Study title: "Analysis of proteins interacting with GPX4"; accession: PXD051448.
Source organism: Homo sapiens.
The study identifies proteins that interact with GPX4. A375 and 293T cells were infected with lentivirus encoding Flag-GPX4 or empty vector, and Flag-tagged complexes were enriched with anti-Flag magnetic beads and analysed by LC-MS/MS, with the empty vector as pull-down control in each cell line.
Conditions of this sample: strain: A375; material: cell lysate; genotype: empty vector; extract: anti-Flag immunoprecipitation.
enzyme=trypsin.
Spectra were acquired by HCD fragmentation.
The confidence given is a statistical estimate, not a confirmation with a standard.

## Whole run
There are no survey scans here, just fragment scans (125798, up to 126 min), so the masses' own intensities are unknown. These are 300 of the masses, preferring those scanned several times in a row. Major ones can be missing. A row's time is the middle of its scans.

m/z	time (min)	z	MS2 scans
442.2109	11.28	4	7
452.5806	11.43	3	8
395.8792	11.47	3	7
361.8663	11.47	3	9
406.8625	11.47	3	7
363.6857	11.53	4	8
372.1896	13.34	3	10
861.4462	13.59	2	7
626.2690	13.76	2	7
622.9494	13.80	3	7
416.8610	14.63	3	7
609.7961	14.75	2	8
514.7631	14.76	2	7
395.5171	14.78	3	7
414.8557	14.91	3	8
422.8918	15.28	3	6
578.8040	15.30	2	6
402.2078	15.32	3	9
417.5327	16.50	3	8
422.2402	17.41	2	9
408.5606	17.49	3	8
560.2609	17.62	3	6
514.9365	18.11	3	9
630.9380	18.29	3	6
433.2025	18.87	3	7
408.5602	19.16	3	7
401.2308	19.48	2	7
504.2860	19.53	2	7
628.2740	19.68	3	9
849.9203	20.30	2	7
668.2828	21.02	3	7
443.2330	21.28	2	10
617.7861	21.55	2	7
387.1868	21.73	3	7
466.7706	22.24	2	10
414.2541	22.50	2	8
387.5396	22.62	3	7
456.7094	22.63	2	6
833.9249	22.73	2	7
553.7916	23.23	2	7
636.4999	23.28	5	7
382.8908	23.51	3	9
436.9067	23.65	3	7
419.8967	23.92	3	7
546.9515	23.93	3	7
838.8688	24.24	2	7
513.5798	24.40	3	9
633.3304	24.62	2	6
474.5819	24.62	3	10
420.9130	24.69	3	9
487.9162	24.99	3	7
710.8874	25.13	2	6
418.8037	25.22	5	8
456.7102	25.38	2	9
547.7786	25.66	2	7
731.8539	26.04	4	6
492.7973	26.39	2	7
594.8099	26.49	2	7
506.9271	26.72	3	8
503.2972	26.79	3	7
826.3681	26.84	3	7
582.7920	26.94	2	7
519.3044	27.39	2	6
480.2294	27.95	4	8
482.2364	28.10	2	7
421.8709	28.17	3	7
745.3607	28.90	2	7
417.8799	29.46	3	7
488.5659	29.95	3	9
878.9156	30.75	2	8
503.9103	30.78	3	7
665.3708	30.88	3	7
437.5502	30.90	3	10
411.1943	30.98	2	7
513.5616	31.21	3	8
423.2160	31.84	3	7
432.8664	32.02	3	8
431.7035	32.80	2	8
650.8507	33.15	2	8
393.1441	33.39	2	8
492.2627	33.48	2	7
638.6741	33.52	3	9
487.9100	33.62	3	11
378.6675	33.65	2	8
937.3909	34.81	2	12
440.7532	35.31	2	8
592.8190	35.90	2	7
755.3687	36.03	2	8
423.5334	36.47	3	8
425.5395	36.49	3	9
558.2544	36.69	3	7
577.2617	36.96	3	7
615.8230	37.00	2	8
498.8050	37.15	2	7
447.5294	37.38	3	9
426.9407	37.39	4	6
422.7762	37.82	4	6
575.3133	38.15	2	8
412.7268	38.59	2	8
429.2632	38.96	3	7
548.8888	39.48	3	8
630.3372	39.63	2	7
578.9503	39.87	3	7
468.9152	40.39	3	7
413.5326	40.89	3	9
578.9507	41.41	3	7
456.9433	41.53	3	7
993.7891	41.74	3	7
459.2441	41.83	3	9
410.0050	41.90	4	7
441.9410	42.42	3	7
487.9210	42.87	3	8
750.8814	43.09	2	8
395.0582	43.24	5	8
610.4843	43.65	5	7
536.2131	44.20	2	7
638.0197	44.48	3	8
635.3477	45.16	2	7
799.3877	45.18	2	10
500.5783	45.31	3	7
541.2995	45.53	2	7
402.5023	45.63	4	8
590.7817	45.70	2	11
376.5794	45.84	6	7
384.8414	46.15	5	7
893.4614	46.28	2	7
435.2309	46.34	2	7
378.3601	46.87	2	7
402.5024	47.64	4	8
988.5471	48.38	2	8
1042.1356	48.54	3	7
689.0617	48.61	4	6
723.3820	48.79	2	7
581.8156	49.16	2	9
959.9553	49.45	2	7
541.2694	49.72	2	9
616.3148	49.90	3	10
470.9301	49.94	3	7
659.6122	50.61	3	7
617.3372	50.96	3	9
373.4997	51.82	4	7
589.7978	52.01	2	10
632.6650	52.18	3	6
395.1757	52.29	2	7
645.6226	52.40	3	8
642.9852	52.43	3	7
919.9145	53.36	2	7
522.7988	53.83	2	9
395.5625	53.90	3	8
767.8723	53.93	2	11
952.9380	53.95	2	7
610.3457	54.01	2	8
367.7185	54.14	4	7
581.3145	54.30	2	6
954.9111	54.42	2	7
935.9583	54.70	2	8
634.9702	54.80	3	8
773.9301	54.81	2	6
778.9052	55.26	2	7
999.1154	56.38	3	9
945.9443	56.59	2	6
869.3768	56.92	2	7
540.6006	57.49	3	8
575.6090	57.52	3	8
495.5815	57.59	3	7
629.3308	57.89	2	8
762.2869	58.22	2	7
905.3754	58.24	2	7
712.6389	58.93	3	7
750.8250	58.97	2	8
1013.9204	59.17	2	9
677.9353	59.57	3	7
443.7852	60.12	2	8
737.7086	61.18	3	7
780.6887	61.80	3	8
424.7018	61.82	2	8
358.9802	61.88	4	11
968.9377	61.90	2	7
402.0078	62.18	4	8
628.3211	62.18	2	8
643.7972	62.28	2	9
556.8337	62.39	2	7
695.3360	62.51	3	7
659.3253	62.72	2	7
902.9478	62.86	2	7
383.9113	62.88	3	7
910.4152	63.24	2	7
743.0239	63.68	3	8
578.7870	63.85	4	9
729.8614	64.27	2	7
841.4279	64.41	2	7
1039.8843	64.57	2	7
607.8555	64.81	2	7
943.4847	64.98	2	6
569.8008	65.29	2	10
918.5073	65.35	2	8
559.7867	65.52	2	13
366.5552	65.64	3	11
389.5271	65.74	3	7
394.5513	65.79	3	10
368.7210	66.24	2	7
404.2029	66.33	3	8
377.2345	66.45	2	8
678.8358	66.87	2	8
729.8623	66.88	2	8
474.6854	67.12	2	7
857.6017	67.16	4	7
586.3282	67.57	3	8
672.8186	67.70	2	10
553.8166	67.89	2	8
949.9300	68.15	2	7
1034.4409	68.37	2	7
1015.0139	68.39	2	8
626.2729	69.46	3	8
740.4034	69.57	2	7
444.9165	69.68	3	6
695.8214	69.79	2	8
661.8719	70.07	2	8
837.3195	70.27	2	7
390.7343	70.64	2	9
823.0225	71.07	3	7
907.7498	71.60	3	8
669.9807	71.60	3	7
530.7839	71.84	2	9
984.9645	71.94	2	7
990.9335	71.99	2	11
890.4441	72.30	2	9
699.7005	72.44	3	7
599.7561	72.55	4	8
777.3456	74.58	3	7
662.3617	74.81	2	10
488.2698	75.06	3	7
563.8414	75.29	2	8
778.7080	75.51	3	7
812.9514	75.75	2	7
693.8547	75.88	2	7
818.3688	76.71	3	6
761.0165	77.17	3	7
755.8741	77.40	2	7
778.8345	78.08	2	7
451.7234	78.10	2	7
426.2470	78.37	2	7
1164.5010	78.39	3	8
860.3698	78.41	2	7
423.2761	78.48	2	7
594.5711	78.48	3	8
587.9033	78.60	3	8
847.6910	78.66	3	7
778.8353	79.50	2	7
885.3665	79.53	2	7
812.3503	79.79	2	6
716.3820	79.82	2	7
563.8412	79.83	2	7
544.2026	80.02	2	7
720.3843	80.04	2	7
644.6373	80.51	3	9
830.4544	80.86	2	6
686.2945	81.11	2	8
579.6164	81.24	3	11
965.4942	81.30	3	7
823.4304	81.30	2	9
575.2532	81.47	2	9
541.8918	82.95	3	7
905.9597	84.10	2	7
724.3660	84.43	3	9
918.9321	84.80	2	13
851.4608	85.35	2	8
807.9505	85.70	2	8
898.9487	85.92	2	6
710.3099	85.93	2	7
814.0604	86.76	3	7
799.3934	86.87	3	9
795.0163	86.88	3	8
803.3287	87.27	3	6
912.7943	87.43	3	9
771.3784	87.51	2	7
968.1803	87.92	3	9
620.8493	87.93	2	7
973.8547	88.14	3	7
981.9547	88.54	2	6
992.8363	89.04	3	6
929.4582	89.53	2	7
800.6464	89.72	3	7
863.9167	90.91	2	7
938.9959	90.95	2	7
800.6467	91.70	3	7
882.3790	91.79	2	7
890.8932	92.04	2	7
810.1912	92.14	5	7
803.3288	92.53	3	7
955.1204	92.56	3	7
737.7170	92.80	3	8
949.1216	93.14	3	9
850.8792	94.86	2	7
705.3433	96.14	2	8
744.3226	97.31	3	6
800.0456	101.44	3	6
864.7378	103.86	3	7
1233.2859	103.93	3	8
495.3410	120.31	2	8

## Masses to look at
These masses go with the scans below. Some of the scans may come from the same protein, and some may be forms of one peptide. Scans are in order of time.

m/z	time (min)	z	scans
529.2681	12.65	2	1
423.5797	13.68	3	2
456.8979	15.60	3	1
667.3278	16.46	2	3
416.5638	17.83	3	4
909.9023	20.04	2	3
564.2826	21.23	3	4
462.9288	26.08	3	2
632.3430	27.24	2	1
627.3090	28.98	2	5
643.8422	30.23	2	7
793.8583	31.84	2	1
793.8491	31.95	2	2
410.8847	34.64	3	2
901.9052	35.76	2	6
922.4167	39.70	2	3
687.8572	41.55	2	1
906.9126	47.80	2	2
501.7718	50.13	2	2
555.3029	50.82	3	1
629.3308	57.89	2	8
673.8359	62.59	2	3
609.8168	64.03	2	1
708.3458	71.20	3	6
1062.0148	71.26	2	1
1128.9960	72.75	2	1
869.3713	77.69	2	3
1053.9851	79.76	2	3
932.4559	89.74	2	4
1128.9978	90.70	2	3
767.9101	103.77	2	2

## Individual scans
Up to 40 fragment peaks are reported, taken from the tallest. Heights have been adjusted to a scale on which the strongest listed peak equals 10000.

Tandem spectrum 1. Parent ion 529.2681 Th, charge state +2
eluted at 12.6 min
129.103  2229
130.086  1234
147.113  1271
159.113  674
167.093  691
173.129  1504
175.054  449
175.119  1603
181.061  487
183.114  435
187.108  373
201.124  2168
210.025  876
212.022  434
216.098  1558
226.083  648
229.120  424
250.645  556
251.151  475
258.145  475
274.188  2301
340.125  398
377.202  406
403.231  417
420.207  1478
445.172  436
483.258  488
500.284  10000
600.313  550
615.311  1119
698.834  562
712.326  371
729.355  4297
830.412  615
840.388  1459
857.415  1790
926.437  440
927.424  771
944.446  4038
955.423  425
Ions assigned: y1 +R at 175.119 | y2 +V at 274.188 | y3 +E at 403.231 | y4 +P at 500.284 | y4(2+) at 250.645 | y5 +D at 615.311 | y6 +N at 729.355 | y7 +Q at 857.415 | y8 +S at 944.446 | b2 +IS at 201.124 | y4-NH3 at 483.258 | y6-NH3 at 712.326 | y7-NH3 at 840.388 | y7-H2O(2+) at 420.207 | y8-H2O at 926.437 | y8-NH3 at 927.424 | b2-H2O at 183.114 | a2 at 173.129 | int(SQ) at 216.098 | int(EV) at 229.120 | int(SQND) at 445.172
Best candidate: ISQNDPEVR (confidence 0.99)

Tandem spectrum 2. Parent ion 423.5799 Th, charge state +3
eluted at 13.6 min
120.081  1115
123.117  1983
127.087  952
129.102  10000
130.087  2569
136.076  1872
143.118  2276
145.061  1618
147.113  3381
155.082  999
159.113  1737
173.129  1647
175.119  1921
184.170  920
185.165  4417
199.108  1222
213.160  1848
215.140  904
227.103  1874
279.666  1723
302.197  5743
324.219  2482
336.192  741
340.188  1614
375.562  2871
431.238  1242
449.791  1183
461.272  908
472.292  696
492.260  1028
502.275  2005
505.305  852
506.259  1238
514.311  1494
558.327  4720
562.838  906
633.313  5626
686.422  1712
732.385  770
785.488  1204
Ions assigned: y1 +K at 147.113 | y5 at 461.272 | y6 +P at 558.327 | y6(2+) at 279.666 | y7 +K at 686.422 | y8 +V at 785.488 | y9(2+) +L at 449.791 | y10(2+) +E at 514.311 | y11(2+) +P at 562.838 | y11(3+) at 375.562 | b2 +SG at 145.061 | y1-H2O at 129.102 | y1-NH3 at 130.087 | y10-H2O(2+) at 505.305 | int(PEL) at 340.188
Best candidate: SGPELVKPGASVK (confidence 0.99)

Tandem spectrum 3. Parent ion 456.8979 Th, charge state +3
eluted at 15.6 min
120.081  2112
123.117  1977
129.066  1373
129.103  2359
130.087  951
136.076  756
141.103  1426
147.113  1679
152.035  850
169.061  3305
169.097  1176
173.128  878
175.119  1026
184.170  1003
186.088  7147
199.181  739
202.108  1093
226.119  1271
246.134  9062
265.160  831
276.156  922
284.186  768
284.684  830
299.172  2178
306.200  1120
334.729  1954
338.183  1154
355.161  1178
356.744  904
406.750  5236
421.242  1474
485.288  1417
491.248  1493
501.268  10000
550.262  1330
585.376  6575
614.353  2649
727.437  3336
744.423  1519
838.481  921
Ions assigned: y1 +K at 147.113 | y5 at 491.248 | y1-H2O at 129.103 | y1-NH3 at 130.087
Best candidate: SEH(+57.02)PGLSIGDTAK (confidence 0.15); else (+57.02)-SEHPGLSIGDTAK (confidence 0.15); else SE(+57.02)HPGLSIGDTAK (confidence 0.05)
Source protein: High mobility group protein B2 (HMGB2, P26583), if the peptide is right

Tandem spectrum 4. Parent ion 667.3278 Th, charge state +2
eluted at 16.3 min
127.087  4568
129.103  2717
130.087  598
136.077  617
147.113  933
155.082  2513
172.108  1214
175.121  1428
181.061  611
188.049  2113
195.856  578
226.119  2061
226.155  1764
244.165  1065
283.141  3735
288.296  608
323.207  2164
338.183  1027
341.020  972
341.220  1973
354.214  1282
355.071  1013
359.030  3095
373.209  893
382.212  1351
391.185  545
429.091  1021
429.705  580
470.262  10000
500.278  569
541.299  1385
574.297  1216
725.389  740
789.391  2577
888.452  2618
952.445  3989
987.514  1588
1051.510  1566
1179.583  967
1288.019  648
Ions assigned: y3 +PKE at 373.209 | y4 +P at 470.262 | y5 +A at 541.299 | y7 +TM(+15.99) at 789.391 | y8 +Y at 952.445 | y9 +V at 1051.510 | y10 +Q at 1179.583 | b2 +GP at 155.082 | b3 +Q at 283.141 | b4 +V at 382.212 | y7-CH4SO at 725.389 | y8-CH4SO at 888.452 | y9-CH4SO at 987.514 | a2 at 127.087 | a4 at 354.214 | int(PQ) at 226.119 | int(PK) at 226.155 | int(PPK) at 323.207 | imm. Y at 136.077
Best candidate: GPQVYTM(+15.99)APPKE (confidence 0.99)

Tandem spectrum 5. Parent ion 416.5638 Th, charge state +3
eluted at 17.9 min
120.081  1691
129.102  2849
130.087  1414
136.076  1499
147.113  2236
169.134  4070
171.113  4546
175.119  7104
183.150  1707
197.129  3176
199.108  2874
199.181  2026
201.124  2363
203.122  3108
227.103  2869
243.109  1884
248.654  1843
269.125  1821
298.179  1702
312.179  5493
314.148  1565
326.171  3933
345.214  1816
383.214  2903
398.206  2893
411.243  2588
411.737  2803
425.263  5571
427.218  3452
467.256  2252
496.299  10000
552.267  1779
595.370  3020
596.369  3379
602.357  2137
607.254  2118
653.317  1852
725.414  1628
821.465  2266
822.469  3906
Ions assigned: y1 +R at 175.119 | y2 +H at 312.179 | y3 +I at 425.263 | y4 +A at 496.299 | y4(2+) at 248.654 | y5 +V at 595.370 | y7 +PE at 821.465 | b2 +TP at 199.108 | b3 +V at 298.179 | b4 +E at 427.218 | b6 +PE at 653.317 | a2 at 171.113 | int(PV-CO) at 169.134 | int(PV) at 197.129 | int(EP) at 227.103 | int(PVE) at 326.171 | int(PVEPE) at 552.267
Best candidate: TPVEPEVAIHR (confidence 0.99)
Source protein: Small ribosomal subunit protein uS10 (RPS20, P60866)

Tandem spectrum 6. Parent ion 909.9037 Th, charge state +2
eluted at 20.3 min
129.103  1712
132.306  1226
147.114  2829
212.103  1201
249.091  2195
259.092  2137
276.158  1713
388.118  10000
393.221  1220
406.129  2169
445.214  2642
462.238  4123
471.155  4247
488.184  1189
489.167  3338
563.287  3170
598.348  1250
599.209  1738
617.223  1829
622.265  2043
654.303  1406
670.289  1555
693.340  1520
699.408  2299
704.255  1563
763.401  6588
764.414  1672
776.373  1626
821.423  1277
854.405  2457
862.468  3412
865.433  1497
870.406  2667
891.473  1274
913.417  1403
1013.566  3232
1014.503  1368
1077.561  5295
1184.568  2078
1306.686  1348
Ions assigned: y1 +K at 147.114 | y5 at 670.289 | y7 +SI at 870.406 | y10 +SQV at 1184.568 | b2 +EE at 259.092 | b3 +M(+15.99) at 406.129 | y1-H2O at 129.103 | b3-H2O at 388.118 | b4-H2O at 489.167 | b5-H2O at 617.223 | b6-H2O at 704.255
Best candidate: EEM(+15.99)TQSQVSITC(+57.02)M(+31.99)VK (confidence 0.40)

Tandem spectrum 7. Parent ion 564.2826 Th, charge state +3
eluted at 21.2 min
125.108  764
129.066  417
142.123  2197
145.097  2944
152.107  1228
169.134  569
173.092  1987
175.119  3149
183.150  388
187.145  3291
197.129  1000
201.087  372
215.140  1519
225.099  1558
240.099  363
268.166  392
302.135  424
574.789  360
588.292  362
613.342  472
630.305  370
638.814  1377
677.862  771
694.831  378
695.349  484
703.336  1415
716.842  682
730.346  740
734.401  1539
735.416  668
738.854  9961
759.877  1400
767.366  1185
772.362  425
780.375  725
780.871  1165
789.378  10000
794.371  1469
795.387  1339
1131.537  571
Ions assigned: y1 +R at 175.119 | y11(2+) at 695.349 | y12(2+) +E at 759.877 | y13(2+) +A at 795.387 | b2 +TA at 173.092 | b3 +E at 302.135 | b11(2+) at 630.305 | b12(2+) +E at 694.831 | a2 at 145.097
Best candidate: TAEQHSFGIC(+57.02)KEKR (confidence 0.90)
Source protein: Putative Polycomb group protein ASXL3 (ASXL3, Q9C0F0)

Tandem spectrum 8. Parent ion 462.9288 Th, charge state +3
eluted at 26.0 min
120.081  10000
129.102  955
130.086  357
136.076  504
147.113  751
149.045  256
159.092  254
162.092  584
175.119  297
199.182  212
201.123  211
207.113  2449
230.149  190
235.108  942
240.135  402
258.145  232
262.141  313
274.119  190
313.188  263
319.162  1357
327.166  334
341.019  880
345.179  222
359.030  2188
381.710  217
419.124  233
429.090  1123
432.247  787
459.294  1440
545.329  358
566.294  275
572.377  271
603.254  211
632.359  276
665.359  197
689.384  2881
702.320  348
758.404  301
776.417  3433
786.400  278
Ions assigned: y1 +K at 147.113 | y4 +PSK at 459.294 | y4(2+) at 230.149 | y5 +I at 572.377 | b6 at 702.320 | y1-H2O at 129.102 | y1-NH3 at 130.086
Best candidate: VC(+57.02)EEIAIIPSKK (confidence 0.90)
Source protein: Small ribosomal subunit protein eS17 (RPS17, P08708)

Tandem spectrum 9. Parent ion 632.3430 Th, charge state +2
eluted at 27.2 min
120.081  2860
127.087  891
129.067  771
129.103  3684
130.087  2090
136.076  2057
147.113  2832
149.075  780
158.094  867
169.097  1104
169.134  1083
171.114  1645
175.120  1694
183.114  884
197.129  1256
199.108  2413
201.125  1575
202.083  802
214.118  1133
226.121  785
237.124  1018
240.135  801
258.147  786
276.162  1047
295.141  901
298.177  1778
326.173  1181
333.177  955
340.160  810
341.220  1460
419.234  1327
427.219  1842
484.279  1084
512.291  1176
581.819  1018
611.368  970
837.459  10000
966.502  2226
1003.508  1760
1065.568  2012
Against scan 5, the neutral mass is about 16.00 Da heavier. Shared peaks include scan 5's b2, b3, b4 and y1. Shifted by that mass: scan 5's y4 to 512.291, y5 to 611.368, y7 to 837.459.
Ions assigned: y1 +R at 175.120 | y4 +AIH(+15.99) at 512.291 | y5 +V at 611.368 | y7 +PE at 837.459 | y7(2+) at 419.234 | y8 +E at 966.502 | y9 +V at 1065.568 | y10(2+) +P at 581.819 | b2 +TP at 199.108 | b3 +V at 298.177 | b4 +E at 427.219 | y1-NH3 at 158.094 | a2 at 171.114 | int(PV-CO) at 169.134 | int(PV) at 197.129 | int(PVE) at 326.173
Best candidate: TPVEPEVAIH(+15.99)R (confidence 0.70)
Source protein: Small ribosomal subunit protein uS10 (RPS20, P60866), if the peptide is right

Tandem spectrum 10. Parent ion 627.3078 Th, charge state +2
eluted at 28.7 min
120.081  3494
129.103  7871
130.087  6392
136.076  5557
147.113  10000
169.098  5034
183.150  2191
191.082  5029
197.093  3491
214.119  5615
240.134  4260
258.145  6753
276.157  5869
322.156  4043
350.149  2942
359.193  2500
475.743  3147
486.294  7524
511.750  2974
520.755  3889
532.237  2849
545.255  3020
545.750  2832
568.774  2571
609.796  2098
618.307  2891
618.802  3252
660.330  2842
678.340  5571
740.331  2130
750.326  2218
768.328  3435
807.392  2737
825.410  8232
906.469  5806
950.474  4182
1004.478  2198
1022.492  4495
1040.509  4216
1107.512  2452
Ions assigned: no ion series assigned
Best candidate: no peptide assigned

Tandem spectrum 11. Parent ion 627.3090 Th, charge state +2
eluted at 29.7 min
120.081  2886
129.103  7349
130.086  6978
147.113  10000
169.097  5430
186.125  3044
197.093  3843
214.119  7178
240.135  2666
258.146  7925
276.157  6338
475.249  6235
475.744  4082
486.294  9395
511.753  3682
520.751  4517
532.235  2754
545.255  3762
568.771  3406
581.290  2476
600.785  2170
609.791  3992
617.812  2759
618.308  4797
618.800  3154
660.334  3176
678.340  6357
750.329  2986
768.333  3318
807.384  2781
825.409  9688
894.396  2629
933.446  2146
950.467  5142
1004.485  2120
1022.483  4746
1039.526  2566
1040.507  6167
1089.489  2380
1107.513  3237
Ions assigned: no ion series assigned
Best candidate: no reliable match

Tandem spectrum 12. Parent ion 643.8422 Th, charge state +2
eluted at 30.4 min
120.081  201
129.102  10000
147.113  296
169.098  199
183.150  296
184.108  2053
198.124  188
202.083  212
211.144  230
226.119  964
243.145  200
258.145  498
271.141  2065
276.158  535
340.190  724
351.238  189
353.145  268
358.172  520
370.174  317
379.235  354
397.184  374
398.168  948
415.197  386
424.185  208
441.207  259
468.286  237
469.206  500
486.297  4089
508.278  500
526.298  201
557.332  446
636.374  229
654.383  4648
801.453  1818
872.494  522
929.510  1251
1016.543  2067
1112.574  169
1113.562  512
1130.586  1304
Ions assigned: y1 +K at 147.113 | y2 +E at 276.158 | y4 +PI at 486.297 | y5 +A at 557.332 | y6 +P at 654.383 | y7 +F at 801.453 | y8 +A at 872.494 | y9 +G at 929.510 | y10 +S at 1016.543 | y11 +N at 1130.586 | b2 +(+57.02)-VN at 271.141 | b3 +S at 358.172 | b4 +G at 415.197 | y2-H2O at 258.145 | y4-H2O at 468.286 | y6-H2O at 636.374 | y11-H2O at 1112.574 | y11-NH3 at 1113.562 | b4-H2O at 397.184 | b4-NH3 at 398.168 | b5-NH3 at 469.206 | a1 at 129.102 | a2 at 243.145 | int(PA) at 169.098 | int(PI-CO) at 183.150 | int(NS) at 202.083 | int(PI) at 211.144 | int(PIE) at 340.190 | int(PAPI) at 379.235 | int(PAPIE) at 508.278 | imm. F at 120.081
Best candidate: (+57.02)-VNSGAFPAPIEK (confidence 0.85)

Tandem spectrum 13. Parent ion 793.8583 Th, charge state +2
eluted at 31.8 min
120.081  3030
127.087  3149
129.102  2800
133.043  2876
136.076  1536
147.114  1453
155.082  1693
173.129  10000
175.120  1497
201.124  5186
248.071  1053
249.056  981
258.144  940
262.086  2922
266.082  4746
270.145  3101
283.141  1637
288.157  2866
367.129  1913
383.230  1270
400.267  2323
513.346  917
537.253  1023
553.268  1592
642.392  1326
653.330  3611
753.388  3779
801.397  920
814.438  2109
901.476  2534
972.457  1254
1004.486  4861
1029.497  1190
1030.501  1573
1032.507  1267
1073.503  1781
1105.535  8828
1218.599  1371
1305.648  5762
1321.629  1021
Ions assigned: y2 +C(+57.02)S at 266.082 | y3 +T at 367.129 | b2 +KE at 258.144 | b6 at 801.397 | b8 +GN at 972.457 | b9 +T at 1073.503 | b9(2+) at 537.253 | b11 +FT at 1321.629 | y2-H2O at 248.071 | imm. F at 120.081 | imm. C(cam) at 133.043
Best candidate: KETWQQGNTFTC(+57.02)S (confidence 0.90)

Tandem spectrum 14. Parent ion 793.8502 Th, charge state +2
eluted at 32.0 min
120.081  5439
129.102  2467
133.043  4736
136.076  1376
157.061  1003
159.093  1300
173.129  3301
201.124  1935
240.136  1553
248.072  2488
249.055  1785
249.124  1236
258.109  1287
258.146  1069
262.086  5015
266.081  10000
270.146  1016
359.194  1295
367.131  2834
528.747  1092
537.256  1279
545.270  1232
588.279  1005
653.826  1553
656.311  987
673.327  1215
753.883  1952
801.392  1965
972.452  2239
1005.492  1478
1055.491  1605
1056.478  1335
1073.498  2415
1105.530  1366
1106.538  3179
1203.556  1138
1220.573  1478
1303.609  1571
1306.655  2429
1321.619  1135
The same precursor as scan 13 and at about the same time. Recurring here: scan 13's b2, b6, b8, b9, b9(2+), b11, y2 and y3.
Ions assigned: y2 +C(+57.02)S at 266.081 | y3 +T at 367.131 | b2 +KE at 258.146 | b3 +T at 359.194 | b4 +W at 545.270 | b5 +Q at 673.327 | b6 +Q at 801.392 | b8 +GN at 972.452 | b9 +T at 1073.498 | b9(2+) at 537.256 | b10 +F at 1220.573 | b11 +T at 1321.619 | y2-H2O at 248.072 | b2-H2O at 240.136 | b5-NH3 at 656.311 | b9-H2O at 1055.491 | b9-NH3 at 1056.478 | b9-NH3(2+) at 528.747 | b10-NH3 at 1203.556 | b11-H2O at 1303.609 | int(TF) at 249.124 | int(TC(+57.02)) at 262.086 | imm. F at 120.081 | imm. C(cam) at 133.043 | imm. W at 159.093
Best candidate: KETWQQGNTFTC(+57.02)S (confidence 0.99)

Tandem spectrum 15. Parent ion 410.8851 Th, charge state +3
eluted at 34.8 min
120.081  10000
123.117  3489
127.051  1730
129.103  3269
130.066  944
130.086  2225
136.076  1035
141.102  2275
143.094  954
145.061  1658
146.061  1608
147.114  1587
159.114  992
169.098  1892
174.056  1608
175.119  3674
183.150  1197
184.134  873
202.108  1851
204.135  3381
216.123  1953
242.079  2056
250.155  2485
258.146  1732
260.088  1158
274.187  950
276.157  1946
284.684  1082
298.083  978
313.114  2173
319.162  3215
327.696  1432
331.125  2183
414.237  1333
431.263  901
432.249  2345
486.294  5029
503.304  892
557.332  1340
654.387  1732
Compared with scan 12, the neutral mass is about 56.04 Da lighter. Recurring here: that scan's y1, y2, y4, y5 and y6.
Ions assigned: y1 +K at 147.114 | y2 +E at 276.157 | y4 +PI at 486.294 | y5 +A at 557.332 | y6 +P at 654.387 | y6(2+) at 327.696 | y1-H2O at 129.103 | y1-NH3 at 130.086 | y2-H2O at 258.146 | int(N(+0.98)SG-H2O) at 242.079 | int(N(+0.98)SG) at 260.088 | int(N(+0.98)SGA) at 331.125 | imm. F at 120.081
Best candidate: VN(+0.98)SGAFPAPIEK (confidence 0.85)

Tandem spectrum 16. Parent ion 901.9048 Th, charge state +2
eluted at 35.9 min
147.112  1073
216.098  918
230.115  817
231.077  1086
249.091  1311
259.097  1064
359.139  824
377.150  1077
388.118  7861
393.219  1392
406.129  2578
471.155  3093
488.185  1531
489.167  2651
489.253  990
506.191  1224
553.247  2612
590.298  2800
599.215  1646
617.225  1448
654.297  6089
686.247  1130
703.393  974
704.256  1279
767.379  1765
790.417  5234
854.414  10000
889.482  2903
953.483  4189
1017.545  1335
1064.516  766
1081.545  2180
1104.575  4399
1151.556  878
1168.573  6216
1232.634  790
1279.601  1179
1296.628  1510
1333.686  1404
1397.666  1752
Ions assigned: y1 +K at 147.112 | y3 +M(+15.99)V at 393.219 | y4 +C(+57.02) at 553.247 | y5 +T at 654.297 | y6 +I at 767.379 | y7 +S at 854.414 | y8 +V at 953.483 | y9 +Q at 1081.545 | y10 +S at 1168.573 | y11 +Q at 1296.628 | y12 +T at 1397.666 | b2 +EE at 259.097 | b3 +M(+15.99) at 406.129 | y4-CH4SO at 489.253 | y5-CH4SO at 590.298 | y7-CH4SO at 790.417 | y8-CH4SO at 889.482 | y9-CH4SO at 1017.545 | y9-NH3 at 1064.516 | y10-CH4SO at 1104.575 | y10-NH3 at 1151.556 | y11-CH4SO at 1232.634 | y11-NH3 at 1279.601 | y12-CH4SO at 1333.686 | b3-H2O at 388.118 | b4-H2O at 489.167 | b5-H2O at 617.225 | b6-H2O at 704.256 | int(QS) at 216.098 | int(TQ) at 230.115 | int(M(+15.99)T) at 249.091 | int(M(+15.99)TQ-H2O) at 359.139 | int(M(+15.99)TQ) at 377.150 | int(EM(+15.99)TQ) at 506.191
Best candidate: EEM(+15.99)TQSQVSITC(+57.02)M(+15.99)VK (confidence 0.99)

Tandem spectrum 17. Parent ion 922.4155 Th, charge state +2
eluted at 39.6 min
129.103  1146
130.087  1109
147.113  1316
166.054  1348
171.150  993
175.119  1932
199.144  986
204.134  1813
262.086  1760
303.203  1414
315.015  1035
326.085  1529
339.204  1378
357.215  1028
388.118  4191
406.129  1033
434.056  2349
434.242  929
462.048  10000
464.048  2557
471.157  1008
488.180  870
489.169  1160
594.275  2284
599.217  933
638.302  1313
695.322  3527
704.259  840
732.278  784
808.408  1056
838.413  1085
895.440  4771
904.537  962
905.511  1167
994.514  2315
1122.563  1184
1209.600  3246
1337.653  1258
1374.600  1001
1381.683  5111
Ions assigned: y1 +K at 147.113 | y3 +M(+57.02)V at 434.242 | y4 +C(+57.02) at 594.275 | y5 +T at 695.322 | y6 +I at 808.408 | y7 +S at 895.440 | y8 +V at 994.514 | y9 +Q at 1122.563 | y10 +S at 1209.600 | y11 +Q at 1337.653 | b3 +EEM(+15.99) at 406.129 | y1-H2O at 129.103 | y1-NH3 at 130.087 | b3-H2O at 388.118 | b4-H2O at 489.169 | b6-H2O at 704.259
Best candidate: EEM(+15.99)TQSQVSITC(+57.02)M(+57.02)VK (confidence 0.40); else EEM(+15.99)TQSQVSITC(+57.02)MVK(+57.02) (confidence 0.10)

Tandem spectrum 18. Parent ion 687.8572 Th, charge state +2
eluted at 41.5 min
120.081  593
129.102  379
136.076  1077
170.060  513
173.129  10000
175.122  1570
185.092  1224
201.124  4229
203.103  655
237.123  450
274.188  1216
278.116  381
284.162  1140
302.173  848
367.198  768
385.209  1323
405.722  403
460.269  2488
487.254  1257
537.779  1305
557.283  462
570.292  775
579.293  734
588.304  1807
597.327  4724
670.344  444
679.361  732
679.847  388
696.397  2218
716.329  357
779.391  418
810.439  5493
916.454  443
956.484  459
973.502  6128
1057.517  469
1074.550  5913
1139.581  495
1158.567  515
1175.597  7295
Ions assigned: no ion series assigned
Best candidate: none found

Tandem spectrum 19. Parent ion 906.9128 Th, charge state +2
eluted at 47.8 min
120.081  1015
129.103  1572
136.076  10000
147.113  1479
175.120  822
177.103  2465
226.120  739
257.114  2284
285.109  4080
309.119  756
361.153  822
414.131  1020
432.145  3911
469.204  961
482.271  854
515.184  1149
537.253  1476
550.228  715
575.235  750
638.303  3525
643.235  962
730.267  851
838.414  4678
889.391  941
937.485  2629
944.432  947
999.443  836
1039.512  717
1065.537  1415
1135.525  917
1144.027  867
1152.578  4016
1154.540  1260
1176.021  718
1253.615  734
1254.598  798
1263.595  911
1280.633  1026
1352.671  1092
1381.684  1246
Ions assigned: y1 +K at 147.113 | y4 +C(+57.02)MV at 537.253 | y5 +T at 638.303 | y7 +SI at 838.414 | y8 +V at 937.485 | y9 +Q at 1065.537 | y10 +S at 1152.578 | y11 +Q at 1280.633 | y12 +T at 1381.684 | b2 +(+26.02)-EE at 285.109 | b3 +M(+15.99) at 432.145 | y1-H2O at 129.103 | y11-NH3 at 1263.595 | b3-H2O at 414.131 | b4-H2O at 515.184 | b5-H2O at 643.235 | b6-H2O at 730.267 | a2 at 257.114
Best candidate: (+26.02)-EEM(+15.99)TQSQVSITC(+57.02)MVK (confidence 0.85)

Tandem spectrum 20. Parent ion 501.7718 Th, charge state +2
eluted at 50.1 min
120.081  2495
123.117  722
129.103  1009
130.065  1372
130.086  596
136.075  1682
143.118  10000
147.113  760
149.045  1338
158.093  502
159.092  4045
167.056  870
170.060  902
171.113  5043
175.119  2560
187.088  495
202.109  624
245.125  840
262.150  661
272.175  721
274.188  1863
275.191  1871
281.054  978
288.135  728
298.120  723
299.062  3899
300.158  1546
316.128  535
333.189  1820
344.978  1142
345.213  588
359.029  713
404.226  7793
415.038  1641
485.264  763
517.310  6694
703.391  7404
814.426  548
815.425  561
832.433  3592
Ions assigned: y1 +R at 175.119 | y2 +S at 262.150 | y3 +A at 333.189 | y4 +A at 404.226 | y5 +I at 517.310 | y6 +W at 703.391 | y7 +E at 832.433 | b1 +(+57.02)-L at 171.113 | b2 +E at 300.158 | y1-NH3 at 158.093 | y2-NH3 at 245.125 | y7-H2O at 814.426 | a1 at 143.118 | int(EW-CO) at 288.135 | int(EW-H2O) at 298.120 | int(EW) at 316.128 | imm. W at 159.092 | y7-H2O+i at 815.425
Best candidate: (+57.02)-LEWIAASR (confidence 0.90)

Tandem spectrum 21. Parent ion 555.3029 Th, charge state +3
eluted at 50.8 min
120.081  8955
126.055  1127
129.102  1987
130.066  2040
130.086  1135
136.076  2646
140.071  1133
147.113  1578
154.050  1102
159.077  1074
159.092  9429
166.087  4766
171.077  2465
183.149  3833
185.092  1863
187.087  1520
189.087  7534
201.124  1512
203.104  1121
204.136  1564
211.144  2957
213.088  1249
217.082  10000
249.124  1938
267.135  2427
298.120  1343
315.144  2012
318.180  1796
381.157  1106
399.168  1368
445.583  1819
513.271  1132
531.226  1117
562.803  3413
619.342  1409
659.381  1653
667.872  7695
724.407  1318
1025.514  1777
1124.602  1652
Ions assigned: y1 +K at 147.113 | y2 +G at 204.136 | y3 +N at 318.180 | y8 at 1025.514 | y8(2+) at 513.271 | y9 +V at 1124.602 | y9(2+) at 562.803 | y10(2+) +I at 619.342 | y11(2+) +P at 667.872 | y11(3+) at 445.583 | y12(2+) +L at 724.407 | b2 +SE at 217.082 | y1-H2O at 129.102 | y1-NH3 at 130.086 | a2 at 189.087 | int(LP-CO) at 183.149 | int(LP) at 211.144 | imm. W at 159.092
Best candidate: SELPIVHRDWLNGK (confidence 0.99)

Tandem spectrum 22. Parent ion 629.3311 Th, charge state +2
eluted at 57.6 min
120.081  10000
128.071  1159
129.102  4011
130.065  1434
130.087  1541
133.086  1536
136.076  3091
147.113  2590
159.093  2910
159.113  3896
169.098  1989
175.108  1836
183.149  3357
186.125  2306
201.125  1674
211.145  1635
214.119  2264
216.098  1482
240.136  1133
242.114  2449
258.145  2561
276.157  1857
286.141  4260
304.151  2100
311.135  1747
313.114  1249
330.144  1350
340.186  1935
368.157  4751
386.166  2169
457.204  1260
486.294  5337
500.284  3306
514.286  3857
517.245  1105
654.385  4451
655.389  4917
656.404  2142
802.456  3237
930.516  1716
Compared with scan 12, this peptide measures about 29.02 Da lighter. Shared peaks include scan 12's y1, y2, y4 and y6. Moved by the same mass: scan 12's b2 to 242.114, b4 to 386.166.
Ions assigned: y1 +K at 147.113 | y2 +E at 276.157 | y4 +PI at 486.294 | y6 +PA at 654.385 | b1 +(+27.99)-V at 128.071 | b2 +N at 242.114 | b4 +SG at 386.166 | b5 +A at 457.204 | y1-H2O at 129.102 | y1-NH3 at 130.087 | y2-H2O at 258.145 | b3-H2O at 311.135 | b4-H2O at 368.157 | a2 at 214.119 | int(PA) at 169.098 | int(PI-CO) at 183.149 | int(PI) at 211.145 | int(SGA) at 216.098 | int(NSGA) at 330.144 | int(PIE) at 340.186 | imm. F at 120.081
Best candidate: (+27.99)-VNSGAFPAPIEK (confidence 0.90)

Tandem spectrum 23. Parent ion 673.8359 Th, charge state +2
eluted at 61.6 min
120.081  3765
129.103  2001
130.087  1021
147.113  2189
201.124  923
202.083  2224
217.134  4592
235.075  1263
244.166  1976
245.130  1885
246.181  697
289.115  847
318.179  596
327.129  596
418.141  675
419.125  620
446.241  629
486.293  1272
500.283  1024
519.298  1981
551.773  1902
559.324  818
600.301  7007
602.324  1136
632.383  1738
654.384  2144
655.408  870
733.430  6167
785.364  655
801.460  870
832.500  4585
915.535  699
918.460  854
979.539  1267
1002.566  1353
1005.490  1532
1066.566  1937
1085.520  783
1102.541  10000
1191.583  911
Ions assigned: y1 +K at 147.113 | y3 +GN at 318.179 | y4 +Q at 446.241 | y5 +L at 559.324 | y8 +TEE at 918.460 | y9 +S at 1005.490 | y10 +P at 1102.541 | y10(2+) at 551.773 | y11(2+) +P at 600.301 | b2 +FP at 245.130 | y1-H2O at 129.103 | y1-NH3 at 130.087 | y10-NH3 at 1085.520 | a2 at 217.134 | imm. F at 120.081
Best candidate: FPPSTEELQGNK (confidence 0.99)

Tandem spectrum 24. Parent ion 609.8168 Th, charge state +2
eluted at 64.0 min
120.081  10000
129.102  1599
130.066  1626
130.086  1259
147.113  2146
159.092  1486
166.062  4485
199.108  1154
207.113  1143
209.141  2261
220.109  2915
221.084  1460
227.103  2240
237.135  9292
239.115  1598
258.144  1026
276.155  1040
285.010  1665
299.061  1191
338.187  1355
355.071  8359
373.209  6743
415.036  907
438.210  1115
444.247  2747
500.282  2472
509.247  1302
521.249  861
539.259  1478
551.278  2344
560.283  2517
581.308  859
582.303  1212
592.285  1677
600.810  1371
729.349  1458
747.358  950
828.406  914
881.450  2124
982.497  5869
Ions assigned: y1 +K at 147.113 | y2 +E at 276.155 | y3 +P at 373.209 | y4 +A at 444.247 | y5 +H at 581.308 | y8 +AQT at 881.450 | y9 +T at 982.497 | y10(2+) +H at 560.283 | b2 +VH at 237.135 | b3 +T at 338.187 | y1-H2O at 129.102 | y1-NH3 at 130.086 | y2-H2O at 258.144 | y10-H2O(2+) at 551.278 | a2 at 209.141 | precursor-H2O(2+) at 600.810 | int(PE-CO) at 199.108 | int(PE) at 227.103 | int(HT) at 239.115 | int(HTAQ) at 438.210
Best candidate: VHTAQTHAPEK (confidence 0.99)

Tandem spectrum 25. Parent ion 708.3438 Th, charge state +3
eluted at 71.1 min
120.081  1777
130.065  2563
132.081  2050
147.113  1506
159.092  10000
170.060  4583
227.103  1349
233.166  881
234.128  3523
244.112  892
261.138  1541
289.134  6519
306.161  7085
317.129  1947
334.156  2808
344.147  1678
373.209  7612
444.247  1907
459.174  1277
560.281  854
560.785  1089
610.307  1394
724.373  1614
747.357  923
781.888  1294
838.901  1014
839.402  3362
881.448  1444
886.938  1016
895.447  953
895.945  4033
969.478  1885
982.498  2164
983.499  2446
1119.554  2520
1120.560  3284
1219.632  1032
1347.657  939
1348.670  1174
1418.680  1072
Relative to scan 24, this peptide measures about 904.39 Da heavier. Recurring here: that scan's y1, y3, y4, y8, y9 and y10(2+).
Ions assigned: y1 +K at 147.113 | y3 +PE at 373.209 | y4 +A at 444.247 | y8 at 881.448 | y9 +T at 982.498 | y10 +H at 1119.554 | y10(2+) at 560.281 | y12 +EV at 1347.657 | y15(2+) +DDV at 838.901 | y16(2+) +I at 895.447 | b2 +WF at 334.156 | y16-NH3(2+) at 886.938 | a2 at 306.161 | int(PE) at 227.103 | int(IDD) at 344.147 | int(DDVE) at 459.174 | imm. F at 120.081 | imm. W at 159.092 | y10(2+)+i at 560.785 | y9+i at 983.499 | y10+i at 1120.560 | y12+i at 1348.670
Best candidate: WFIDDVEVHTAQTHAPEK (confidence 0.99)

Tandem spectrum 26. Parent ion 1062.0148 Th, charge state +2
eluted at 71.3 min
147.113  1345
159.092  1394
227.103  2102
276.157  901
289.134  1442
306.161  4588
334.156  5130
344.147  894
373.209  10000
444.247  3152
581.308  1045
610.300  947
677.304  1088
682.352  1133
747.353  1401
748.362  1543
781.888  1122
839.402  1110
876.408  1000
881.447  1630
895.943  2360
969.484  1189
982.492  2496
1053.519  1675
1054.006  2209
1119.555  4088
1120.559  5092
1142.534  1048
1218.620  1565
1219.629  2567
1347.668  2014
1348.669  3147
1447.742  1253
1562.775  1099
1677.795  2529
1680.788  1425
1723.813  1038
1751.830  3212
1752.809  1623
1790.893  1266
The same neutral mass as scan 25, at another charge and at about the same time. Recurring here: that scan's b2, y1, y3, y4, y8, y9, y10 and y12.
Ions assigned: y1 +K at 147.113 | y2 +E at 276.157 | y3 +P at 373.209 | y4 +A at 444.247 | y5 +H at 581.308 | y6 +T at 682.352 | y8 +AQ at 881.447 | y9 +T at 982.492 | y10 +H at 1119.555 | y11 +V at 1218.620 | y12 +E at 1347.668 | b2 +WF at 334.156 | a2 at 306.161 | int(PE) at 227.103 | int(IDD) at 344.147 | imm. W at 159.092 | y10+i at 1120.559 | y12+i at 1348.669
Best candidate: WFIDDVEVHTAQTHAPEK (confidence 0.99)

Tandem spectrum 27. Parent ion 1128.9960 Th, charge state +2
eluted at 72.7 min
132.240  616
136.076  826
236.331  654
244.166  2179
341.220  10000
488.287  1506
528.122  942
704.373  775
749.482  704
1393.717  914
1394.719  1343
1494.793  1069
Ions assigned: y2 +PK at 244.166 | y3 +P at 341.220 | imm. Y at 136.076
Best candidate: DYDEEEEPQAPQESTPAPPK (confidence 0.60)
Source protein: ATP-dependent RNA helicase DDX39A (DDX39A, O00148), if the peptide is right

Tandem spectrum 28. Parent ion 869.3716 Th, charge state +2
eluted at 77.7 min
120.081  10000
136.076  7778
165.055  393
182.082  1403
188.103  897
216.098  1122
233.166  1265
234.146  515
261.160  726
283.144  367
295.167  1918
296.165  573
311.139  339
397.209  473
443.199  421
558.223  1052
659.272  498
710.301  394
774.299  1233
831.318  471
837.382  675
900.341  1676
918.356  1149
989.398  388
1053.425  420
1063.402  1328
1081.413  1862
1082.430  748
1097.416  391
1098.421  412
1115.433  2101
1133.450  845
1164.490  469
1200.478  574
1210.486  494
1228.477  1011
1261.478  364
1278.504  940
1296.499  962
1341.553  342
Ions assigned: y1 +Y at 182.082 | y2 +L at 295.167 | b2 +NT at 216.098 | b9 at 989.398 | b11 +GS at 1133.450 | b12 +Y at 1296.499 | b11-H2O at 1115.433 | b12-H2O at 1278.504 | a2 at 188.103 | int(FL-CO) at 233.166 | int(FL) at 261.160 | int(YF-CO) at 283.144 | int(YF) at 311.139 | int(TPPT) at 397.209 | int(PPTM(+15.99)) at 443.199 | int(PPTM(+15.99)D) at 558.223 | int(PPTM(+15.99)DT) at 659.272 | imm. F at 120.081 | imm. Y at 136.076
Best candidate: NTPPTM(+15.99)DTDGSYFLY (confidence 0.70); else NTP(+15.99)PTMDTDGSYFLY (confidence 0.15)

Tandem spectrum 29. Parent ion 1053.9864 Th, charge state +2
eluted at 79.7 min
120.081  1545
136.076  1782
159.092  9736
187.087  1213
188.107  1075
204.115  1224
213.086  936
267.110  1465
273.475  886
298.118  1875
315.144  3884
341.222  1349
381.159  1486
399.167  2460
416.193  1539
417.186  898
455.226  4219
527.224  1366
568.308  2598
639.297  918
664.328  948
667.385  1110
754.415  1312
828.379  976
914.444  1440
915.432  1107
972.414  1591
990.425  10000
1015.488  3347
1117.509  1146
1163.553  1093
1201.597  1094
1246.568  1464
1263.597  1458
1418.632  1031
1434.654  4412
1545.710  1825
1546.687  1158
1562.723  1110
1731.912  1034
Ions assigned: y4 at 455.226 | y5 +L at 568.308 | y6 +V at 667.385 | y7 +S at 754.415 | y8 +C(+57.02) at 914.444 | y9 +T at 1015.488 | y11 +TF at 1263.597 | y13 +GN at 1434.654 | y14 +Q at 1562.723 | y14-NH3 at 1545.710 | b2-H2O at 213.086 | b3-H2O at 399.167 | b4-H2O at 527.224 | int(HE) at 267.110 | int(WQ) at 315.144 | int(TWQ) at 416.193 | imm. F at 120.081 | imm. W at 159.092
Best candidate: ETWQQGNTFTC(+57.02)SVLHEGL (confidence 0.99)

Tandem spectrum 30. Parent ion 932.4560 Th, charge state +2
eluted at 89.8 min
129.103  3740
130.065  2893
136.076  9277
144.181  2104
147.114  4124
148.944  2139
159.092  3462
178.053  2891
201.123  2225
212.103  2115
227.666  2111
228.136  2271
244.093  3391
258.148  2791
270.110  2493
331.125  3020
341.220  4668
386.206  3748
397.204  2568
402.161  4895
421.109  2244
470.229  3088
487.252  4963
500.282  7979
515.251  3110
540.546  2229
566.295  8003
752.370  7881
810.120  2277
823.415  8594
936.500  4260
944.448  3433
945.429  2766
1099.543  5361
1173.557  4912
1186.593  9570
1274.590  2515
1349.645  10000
Ions assigned: y1 +K at 147.114 | y4 +YQQ at 566.295 | y5 +W at 752.370 | y6 +A at 823.415 | y7 +L at 936.500 | y8 +Y at 1099.543 | y9 +S at 1186.593 | y10 +Y at 1349.645 | b4 at 402.161 | b5 +I at 515.251 | y1-H2O at 129.103 | y2-NH3 at 258.148 | y3-NH3 at 386.206 | b3-H2O at 270.110 | a5 at 487.252 | int(NI) at 228.136 | int(EN) at 244.093 | int(SEN) at 331.125 | imm. Y at 136.076 | imm. W at 159.092
Best candidate: ASENIYSYLAWYQQK (confidence 0.99)

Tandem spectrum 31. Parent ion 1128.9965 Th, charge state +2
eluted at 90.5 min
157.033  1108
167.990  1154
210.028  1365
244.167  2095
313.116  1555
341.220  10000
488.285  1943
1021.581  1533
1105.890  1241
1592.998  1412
Ions assigned: y2 +PK at 244.167 | y3 +P at 341.220
Best candidate: DYDEEEEPQAPQESTPAPPK (confidence 0.60)
Source protein: ATP-dependent RNA helicase DDX39A (DDX39A, O00148), if the peptide is right

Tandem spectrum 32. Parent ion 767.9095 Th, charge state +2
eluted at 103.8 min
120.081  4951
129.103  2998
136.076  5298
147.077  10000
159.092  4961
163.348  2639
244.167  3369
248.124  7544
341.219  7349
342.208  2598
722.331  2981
Ions assigned: y1 +Q at 147.077 | y2 +T at 248.124 | b3 +LLD at 342.208 | int(LQV) at 341.219 | imm. F at 120.081
Best candidate: LLDFGSLSNLQVTQ (confidence 0.60)
Source protein: Small ribosomal subunit protein eS17 (RPS17, P08708), if the peptide is right

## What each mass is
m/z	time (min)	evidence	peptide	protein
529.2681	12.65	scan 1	ISQNDPEVR	-
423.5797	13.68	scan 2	SGPELVKPGASVK	-
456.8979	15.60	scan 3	SEH(+57.02)PGLSIGDTAK (only a guess)	HMGB2, if the peptide is right
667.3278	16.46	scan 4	GPQVYTM(+15.99)APPKE	-
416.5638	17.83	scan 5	TPVEPEVAIHR	RPS20
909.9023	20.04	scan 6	EEM(+15.99)TQSQVSITC(+57.02)M(+31.99)VK (only a guess)	-
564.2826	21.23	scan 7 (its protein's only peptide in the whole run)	TAEQHSFGIC(+57.02)KEKR	ASXL3 (rests on one peptide)
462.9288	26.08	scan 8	VC(+57.02)EEIAIIPSKK	RPS17
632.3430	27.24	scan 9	TPVEPEVAIH(+15.99)R (uncertain)	RPS20, if the peptide is right
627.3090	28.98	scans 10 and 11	unknown	-
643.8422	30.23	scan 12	(+57.02)-VNSGAFPAPIEK	-
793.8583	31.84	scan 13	KETWQQGNTFTC(+57.02)S	-
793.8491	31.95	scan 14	KETWQQGNTFTC(+57.02)S	-
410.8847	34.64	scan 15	VN(+0.98)SGAFPAPIEK	-
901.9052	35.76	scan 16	EEM(+15.99)TQSQVSITC(+57.02)M(+15.99)VK	-
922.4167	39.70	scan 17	EEM(+15.99)TQSQVSITC(+57.02)M(+57.02)VK (only a guess)	-
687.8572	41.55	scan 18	unknown	-
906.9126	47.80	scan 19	(+26.02)-EEM(+15.99)TQSQVSITC(+57.02)MVK	-
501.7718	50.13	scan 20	(+57.02)-LEWIAASR	-
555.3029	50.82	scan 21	SELPIVHRDWLNGK	-
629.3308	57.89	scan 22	(+27.99)-VNSGAFPAPIEK	-
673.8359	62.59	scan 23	FPPSTEELQGNK	-
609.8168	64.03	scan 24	VHTAQTHAPEK	-
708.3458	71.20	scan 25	WFIDDVEVHTAQTHAPEK	-
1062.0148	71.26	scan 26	WFIDDVEVHTAQTHAPEK	-
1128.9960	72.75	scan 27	DYDEEEEPQAPQESTPAPPK (uncertain)	DDX39A, if the peptide is right
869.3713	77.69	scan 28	NTPPTM(+15.99)DTDGSYFLY (site uncertain)	-
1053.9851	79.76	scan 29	ETWQQGNTFTC(+57.02)SVLHEGL	-
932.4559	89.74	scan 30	ASENIYSYLAWYQQK	-
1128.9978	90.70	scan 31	DYDEEEEPQAPQESTPAPPK (uncertain)	DDX39A, if the peptide is right
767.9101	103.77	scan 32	LLDFGSLSNLQVTQ (uncertain)	RPS17, if the peptide is right